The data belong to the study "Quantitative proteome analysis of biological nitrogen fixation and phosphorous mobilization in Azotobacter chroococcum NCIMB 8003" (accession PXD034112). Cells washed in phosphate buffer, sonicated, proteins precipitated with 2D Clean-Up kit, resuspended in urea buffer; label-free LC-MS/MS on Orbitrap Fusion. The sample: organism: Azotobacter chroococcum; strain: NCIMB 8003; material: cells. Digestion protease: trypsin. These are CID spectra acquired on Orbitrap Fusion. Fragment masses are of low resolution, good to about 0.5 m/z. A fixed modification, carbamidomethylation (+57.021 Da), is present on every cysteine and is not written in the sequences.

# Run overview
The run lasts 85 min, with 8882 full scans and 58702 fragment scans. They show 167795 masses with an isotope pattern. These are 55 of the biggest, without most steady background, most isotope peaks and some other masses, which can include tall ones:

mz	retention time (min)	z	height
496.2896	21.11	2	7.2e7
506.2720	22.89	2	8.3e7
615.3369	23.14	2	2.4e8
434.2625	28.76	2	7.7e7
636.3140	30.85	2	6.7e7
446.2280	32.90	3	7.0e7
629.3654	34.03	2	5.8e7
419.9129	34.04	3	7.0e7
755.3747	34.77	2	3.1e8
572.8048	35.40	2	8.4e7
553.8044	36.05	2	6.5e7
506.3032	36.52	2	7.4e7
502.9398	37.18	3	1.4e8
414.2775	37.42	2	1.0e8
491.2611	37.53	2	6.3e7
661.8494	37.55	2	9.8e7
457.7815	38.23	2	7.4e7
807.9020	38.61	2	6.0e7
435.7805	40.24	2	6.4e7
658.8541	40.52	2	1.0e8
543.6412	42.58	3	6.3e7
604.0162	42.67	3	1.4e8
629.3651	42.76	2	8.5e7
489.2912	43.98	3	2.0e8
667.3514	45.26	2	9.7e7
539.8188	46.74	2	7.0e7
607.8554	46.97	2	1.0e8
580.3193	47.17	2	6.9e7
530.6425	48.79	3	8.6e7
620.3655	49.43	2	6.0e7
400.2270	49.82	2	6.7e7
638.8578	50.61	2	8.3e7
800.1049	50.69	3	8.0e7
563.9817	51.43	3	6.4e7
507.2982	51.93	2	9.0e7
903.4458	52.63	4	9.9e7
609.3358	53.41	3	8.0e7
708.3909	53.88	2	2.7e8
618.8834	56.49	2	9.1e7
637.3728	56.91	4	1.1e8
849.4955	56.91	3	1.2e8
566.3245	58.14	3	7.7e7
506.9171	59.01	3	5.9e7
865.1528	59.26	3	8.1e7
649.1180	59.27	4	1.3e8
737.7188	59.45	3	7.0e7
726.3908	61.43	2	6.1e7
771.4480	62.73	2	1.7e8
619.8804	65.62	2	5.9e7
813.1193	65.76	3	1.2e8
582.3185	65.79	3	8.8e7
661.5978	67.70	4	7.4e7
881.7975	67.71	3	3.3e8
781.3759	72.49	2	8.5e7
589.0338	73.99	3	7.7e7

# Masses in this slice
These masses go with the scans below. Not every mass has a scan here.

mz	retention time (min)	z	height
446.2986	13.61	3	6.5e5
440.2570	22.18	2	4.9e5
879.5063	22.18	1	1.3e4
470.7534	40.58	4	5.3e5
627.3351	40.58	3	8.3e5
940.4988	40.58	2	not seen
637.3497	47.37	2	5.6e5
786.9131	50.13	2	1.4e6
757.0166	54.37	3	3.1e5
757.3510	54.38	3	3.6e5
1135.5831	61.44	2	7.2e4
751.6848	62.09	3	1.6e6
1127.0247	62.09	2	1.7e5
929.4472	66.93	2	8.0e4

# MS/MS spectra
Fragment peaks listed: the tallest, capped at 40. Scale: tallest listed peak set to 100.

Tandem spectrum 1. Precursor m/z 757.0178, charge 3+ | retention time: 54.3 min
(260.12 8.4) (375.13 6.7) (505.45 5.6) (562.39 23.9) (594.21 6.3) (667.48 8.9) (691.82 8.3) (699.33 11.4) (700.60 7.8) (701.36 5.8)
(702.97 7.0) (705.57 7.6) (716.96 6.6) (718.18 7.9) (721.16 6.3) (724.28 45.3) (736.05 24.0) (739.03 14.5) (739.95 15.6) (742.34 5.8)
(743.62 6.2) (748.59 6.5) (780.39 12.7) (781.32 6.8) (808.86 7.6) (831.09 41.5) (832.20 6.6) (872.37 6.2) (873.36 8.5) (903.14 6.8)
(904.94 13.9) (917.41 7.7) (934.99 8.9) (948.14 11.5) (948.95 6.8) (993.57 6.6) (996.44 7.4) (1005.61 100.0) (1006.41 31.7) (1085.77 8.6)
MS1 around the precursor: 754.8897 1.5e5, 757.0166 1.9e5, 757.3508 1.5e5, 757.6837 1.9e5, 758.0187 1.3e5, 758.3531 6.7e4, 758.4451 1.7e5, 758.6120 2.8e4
Putative peptide: VCDSM(ox)TCYIGGHEDVLGAIR - 99%
Annotated peaks: 743.62 y7; 872.37 y8; 505.45 y9^2+; 562.39 y11^2+; 700.60 y13^2+; 780.39 y14^2+; 831.09 y15^2+; 948.14 y17^2+; 1005.61 y18^2+; 1085.77 y19^2+; 724.28 y19^3+; 260.12 b2; 375.13 b3; 699.33 b12^2+; 996.44 y18-H2O^2+; 691.82 y13-NH3^2+ or y13-H2O^2+

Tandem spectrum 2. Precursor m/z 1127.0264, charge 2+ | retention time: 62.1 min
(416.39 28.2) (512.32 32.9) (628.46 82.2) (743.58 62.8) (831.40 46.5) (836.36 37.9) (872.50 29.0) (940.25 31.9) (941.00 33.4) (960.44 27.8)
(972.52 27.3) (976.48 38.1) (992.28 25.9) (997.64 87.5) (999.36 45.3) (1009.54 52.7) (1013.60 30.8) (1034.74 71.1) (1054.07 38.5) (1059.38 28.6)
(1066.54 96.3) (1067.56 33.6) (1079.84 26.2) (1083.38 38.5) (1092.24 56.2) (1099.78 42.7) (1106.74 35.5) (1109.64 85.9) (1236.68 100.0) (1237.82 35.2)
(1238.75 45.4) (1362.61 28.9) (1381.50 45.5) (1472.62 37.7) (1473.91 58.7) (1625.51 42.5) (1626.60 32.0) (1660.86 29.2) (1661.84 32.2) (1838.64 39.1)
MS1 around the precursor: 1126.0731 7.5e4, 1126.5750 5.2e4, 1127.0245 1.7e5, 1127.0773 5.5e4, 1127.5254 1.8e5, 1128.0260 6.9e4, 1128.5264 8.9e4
Against scan 1, the neutral mass is about 15.99 Da lighter. Shared peaks include scan 1's y7, y8 and y15^2+. Moved by the same mass, divided by the ion's charge: that scan's y17^2+ to 940.25, y18^2+ to 997.64.
Putative peptide: VCDSMTCYIGGHEDVLGAIR - 99%
Annotated peaks: 416.39 y4; 628.46 y6; 743.58 y7; 872.50 y8; 1009.54 y9; 1066.54 y10; 1236.68 y12; 1660.86 y15; 831.40 y15^2+; 940.25 y17^2+; 997.64 y18^2+; 1381.50 b12; 1625.51 b14; 836.36 b7-H2O; 999.36 b8-H2O; 1067.56 y10 M+1; 1237.82 y12 M+1; 1626.60 b14 M+1; 1661.84 y15 M+1

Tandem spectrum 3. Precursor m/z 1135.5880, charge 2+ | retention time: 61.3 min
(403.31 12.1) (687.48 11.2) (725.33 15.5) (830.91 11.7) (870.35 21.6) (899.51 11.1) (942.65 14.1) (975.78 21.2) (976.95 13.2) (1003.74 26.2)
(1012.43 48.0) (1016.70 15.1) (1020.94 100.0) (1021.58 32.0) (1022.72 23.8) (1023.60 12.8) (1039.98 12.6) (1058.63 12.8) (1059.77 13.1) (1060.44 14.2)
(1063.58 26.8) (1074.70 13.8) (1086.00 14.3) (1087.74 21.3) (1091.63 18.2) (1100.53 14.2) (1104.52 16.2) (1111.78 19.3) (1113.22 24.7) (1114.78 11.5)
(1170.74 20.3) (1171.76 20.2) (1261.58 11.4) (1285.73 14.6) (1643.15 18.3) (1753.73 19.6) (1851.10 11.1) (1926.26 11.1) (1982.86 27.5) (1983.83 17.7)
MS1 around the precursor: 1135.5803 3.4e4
Putative peptide: TEPGDENNQDISALVGKVDIR - 90%
Annotated peaks: 403.31 y3; 687.48 y6; 899.51 y8; 1170.74 y11; 1285.73 y12; 1020.94 y19^2+; 1100.53 b10; 1982.86 b19; 725.33 b7-H2O; 1983.83 b19 M+1

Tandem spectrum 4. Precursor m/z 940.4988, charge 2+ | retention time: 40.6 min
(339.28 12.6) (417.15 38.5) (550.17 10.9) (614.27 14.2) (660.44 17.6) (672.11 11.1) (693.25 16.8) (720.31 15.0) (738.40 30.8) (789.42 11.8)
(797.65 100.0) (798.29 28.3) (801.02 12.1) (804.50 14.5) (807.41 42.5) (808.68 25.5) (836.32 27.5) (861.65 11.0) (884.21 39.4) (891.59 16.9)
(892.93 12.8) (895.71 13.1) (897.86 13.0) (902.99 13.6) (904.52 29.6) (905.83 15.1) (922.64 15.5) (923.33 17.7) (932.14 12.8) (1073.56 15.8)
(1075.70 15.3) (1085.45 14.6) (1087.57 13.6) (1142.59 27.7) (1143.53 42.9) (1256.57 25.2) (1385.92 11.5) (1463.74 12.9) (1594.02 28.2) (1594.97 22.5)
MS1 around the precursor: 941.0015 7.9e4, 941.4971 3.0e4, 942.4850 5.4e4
Putative peptide: TGKPLQLGYDFKDGQGR - 99%
Annotated peaks: 417.15 y4; 660.44 y6; 807.41 y7; 922.64 y8; 1085.45 y9; 1142.59 y10; 1594.02 y14; 797.65 y14^2+; 861.65 y15^2+; 738.40 b7; 1073.56 b10; 1463.74 b13; 789.42 y7-H2O; 904.52 y8-H2O; 720.31 b7-H2O; 1594.97 y14 M+1

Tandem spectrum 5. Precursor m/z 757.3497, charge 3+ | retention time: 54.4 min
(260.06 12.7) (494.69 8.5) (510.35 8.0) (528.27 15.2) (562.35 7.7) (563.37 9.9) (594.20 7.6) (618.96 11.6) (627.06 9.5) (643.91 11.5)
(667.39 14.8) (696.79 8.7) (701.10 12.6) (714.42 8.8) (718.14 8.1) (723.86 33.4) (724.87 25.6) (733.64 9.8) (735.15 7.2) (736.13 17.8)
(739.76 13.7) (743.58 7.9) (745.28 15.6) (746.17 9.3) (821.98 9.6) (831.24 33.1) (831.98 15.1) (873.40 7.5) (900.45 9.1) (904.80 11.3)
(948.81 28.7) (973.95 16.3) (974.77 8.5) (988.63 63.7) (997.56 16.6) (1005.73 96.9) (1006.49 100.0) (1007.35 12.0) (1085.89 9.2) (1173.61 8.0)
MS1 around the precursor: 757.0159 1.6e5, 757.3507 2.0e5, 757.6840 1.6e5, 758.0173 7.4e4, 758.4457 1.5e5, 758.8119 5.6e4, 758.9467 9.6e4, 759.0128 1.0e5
Putative peptide: VCDSM(ox)TCYIGGHEDVLGAIR selected as M+1 - 70% / anything else - 30%
Annotated peaks: 743.58 y7; 562.35 y11^2+; 618.96 y12^2+; 831.24 y15^2+; 904.80 y16^2+; 1005.73 y18^2+; 1085.89 y19^2+; 723.86 y19^3+; 260.06 b2

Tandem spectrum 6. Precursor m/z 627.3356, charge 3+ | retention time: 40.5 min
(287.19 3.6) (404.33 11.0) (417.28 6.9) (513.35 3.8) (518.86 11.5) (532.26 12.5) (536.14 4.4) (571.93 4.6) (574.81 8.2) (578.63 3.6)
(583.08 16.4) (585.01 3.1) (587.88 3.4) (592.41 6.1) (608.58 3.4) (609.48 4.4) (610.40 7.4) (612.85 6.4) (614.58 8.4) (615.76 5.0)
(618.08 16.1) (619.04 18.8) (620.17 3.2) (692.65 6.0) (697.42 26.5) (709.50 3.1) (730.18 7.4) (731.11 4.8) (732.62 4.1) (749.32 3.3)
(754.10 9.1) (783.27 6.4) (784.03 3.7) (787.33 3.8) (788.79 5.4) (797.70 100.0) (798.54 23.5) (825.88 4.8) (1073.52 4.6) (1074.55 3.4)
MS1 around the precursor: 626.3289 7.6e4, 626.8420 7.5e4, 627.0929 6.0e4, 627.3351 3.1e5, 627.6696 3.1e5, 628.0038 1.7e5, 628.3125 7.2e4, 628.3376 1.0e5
The same neutral mass as scan 4, in a different charge state and at about the same time. The peaks in common include that scan's b10, y4 and y14^2+.
Putative peptide: TGKPLQLGYDFKDGQGR - 99%
Annotated peaks: 417.28 y4; 532.26 y5; 404.33 y7^2+; 571.93 y10^2+; 692.65 y12^2+; 797.70 y14^2+; 574.81 y15^3+; 287.19 b3; 1073.52 b10; 732.62 b13^2+; 1074.55 b10 M+1

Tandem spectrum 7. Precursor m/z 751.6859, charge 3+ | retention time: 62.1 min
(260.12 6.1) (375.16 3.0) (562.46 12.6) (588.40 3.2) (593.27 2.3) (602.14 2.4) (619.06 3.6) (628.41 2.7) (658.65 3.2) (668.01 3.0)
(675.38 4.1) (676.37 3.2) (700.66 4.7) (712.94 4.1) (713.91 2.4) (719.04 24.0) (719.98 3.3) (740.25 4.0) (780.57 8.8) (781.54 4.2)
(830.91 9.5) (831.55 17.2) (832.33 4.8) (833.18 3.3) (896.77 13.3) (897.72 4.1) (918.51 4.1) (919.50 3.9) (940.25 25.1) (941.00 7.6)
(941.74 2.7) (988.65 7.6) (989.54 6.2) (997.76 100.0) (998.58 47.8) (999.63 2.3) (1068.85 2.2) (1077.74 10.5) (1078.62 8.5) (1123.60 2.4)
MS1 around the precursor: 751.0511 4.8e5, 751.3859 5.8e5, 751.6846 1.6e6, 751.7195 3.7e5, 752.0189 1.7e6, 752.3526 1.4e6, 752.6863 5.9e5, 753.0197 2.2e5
Same neutral mass as scan 2, in a different charge state and at about the same time. Recurring here: that scan's y6, y15^2+, y17^2+ and y18^2+.
Putative peptide: VCDSMTCYIGGHEDVLGAIR - 99%
Annotated peaks: 628.41 y6; 1123.60 y11; 562.46 y11^2+; 619.06 y12^2+; 700.66 y13^2+; 780.57 y14^2+; 830.91 y15^2+; 896.77 y16^2+; 940.25 y17^2+; 997.76 y18^2+; 1077.74 y19^2+; 719.04 y19^3+; 260.12 b2; 375.16 b3; 593.27 b5

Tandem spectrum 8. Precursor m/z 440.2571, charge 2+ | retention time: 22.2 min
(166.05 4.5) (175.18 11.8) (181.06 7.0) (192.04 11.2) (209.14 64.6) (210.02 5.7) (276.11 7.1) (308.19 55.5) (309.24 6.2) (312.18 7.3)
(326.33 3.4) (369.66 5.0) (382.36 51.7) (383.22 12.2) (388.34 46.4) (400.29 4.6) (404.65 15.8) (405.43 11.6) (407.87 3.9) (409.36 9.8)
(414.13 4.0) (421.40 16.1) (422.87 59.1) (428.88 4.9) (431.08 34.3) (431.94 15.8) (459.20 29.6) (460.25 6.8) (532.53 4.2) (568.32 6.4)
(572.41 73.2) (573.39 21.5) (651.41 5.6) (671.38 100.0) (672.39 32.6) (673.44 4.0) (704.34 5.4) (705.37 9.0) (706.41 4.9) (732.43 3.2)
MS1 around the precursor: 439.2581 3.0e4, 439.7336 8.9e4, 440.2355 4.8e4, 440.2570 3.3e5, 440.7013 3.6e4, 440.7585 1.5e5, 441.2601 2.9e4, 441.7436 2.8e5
Putative peptide: AHVLFHR - 99%
Annotated peaks: 175.18 y1; 312.18 y2; 459.20 y3; 572.41 y4; 671.38 y5; 404.65 y6^2+; 209.14 b2; 308.19 b3; 421.40 b4; 568.32 b5; 705.37 b6; 192.04 b2-NH3; 181.06 a2; 431.08 prec-H2O^2+; 460.25 y3 M+1; 573.39 y4 M+1; 672.39 y5 M+1; 706.41 b6 M+1

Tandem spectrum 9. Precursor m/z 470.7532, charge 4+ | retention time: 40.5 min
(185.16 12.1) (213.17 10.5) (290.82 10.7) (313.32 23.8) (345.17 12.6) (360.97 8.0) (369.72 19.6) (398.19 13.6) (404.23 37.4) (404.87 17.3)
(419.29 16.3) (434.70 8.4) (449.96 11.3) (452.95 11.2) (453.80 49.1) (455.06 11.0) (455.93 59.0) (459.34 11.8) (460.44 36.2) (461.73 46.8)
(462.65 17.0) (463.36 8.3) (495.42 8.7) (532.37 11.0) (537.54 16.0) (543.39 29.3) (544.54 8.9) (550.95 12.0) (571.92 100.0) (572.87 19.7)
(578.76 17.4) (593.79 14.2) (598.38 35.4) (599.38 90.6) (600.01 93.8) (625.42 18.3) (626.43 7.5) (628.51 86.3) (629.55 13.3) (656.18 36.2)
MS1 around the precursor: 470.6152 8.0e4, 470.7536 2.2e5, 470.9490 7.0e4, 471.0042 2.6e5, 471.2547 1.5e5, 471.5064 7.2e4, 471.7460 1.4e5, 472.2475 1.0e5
The same neutral mass as scan 6, in a different charge state and at about the same time. Recurring here: that scan's y5, y7^2+ and y10^2+.
Putative peptide: TGKPLQLGYDFKDGQGR - 90%
Annotated peaks: 532.37 y5; 404.23 y7^2+; 461.73 y8^2+; 543.39 y9^2+; 571.92 y10^2+; 628.51 y11^2+; 625.42 b6; 313.32 b6^2+; 369.72 b7^2+; 398.19 b8^2+; 537.54 b10^2+; 626.43 b6 M+1

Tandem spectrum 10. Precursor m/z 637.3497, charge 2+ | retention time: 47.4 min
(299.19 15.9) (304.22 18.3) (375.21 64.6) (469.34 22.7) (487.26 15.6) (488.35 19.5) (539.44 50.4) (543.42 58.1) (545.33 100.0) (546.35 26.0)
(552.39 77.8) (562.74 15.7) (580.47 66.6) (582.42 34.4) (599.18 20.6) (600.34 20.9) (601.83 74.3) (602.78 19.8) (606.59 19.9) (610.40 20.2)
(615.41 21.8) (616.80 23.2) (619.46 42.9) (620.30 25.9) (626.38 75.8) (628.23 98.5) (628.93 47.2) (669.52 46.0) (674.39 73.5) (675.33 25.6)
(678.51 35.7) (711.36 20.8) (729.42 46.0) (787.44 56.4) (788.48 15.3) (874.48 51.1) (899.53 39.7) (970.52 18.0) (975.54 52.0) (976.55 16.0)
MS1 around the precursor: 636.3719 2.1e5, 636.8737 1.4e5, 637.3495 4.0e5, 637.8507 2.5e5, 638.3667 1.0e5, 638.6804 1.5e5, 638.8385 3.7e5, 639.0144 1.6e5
Putative peptide: AVQTSLEGLAER - 99%
Annotated peaks: 304.22 y2; 375.21 y3; 488.35 y4; 545.33 y5; 674.39 y6; 787.44 y7; 874.48 y8; 975.54 y9; 552.39 y10^2+; 601.83 y11^2+; 299.19 b3; 487.26 b5; 600.34 b6; 729.42 b7; 899.53 b9; 970.52 b10; 469.34 b5-H2O; 711.36 b7-H2O; 628.23 prec-H2O^2+; 546.35 y5 M+1; 675.33 y6 M+1; 788.48 y7 M+1; 976.55 y9 M+1

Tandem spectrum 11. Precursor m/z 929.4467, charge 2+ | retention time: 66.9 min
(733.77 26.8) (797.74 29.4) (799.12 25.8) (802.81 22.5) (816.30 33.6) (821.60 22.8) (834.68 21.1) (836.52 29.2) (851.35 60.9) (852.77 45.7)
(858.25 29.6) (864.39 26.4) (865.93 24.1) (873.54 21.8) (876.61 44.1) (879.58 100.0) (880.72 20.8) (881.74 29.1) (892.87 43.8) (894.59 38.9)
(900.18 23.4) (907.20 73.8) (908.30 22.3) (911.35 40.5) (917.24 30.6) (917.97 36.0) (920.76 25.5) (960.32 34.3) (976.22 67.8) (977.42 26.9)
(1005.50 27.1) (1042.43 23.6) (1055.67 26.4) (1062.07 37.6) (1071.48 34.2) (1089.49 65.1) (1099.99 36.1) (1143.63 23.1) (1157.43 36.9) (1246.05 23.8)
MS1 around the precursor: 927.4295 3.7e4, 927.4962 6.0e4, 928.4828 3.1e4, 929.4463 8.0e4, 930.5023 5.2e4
Putative peptide: ESFEYIICDSPAGIEK - 90%
Annotated peaks: 816.30 y8; 976.22 y9; 1089.49 y10; 821.60 y14^2+; 1042.43 b8; 1157.43 b9; 864.39 b7-H2O; 977.42 y9 M+1

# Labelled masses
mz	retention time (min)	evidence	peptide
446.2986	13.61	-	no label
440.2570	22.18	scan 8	AHVLFHR
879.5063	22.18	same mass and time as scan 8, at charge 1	AHVLFHR
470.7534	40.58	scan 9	TGKPLQLGYDFKDGQGR
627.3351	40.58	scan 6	TGKPLQLGYDFKDGQGR
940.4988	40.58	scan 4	TGKPLQLGYDFKDGQGR
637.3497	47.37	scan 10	AVQTSLEGLAER
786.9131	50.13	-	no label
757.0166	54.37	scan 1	VCDSM(ox)TCYIGGHEDVLGAIR
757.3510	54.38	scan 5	VCDSM(ox)TCYIGGHEDVLGAIR selected as M+1 (uncertain)
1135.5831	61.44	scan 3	TEPGDENNQDISALVGKVDIR
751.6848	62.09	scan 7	VCDSMTCYIGGHEDVLGAIR
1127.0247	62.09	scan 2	VCDSMTCYIGGHEDVLGAIR
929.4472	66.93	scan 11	ESFEYIICDSPAGIEK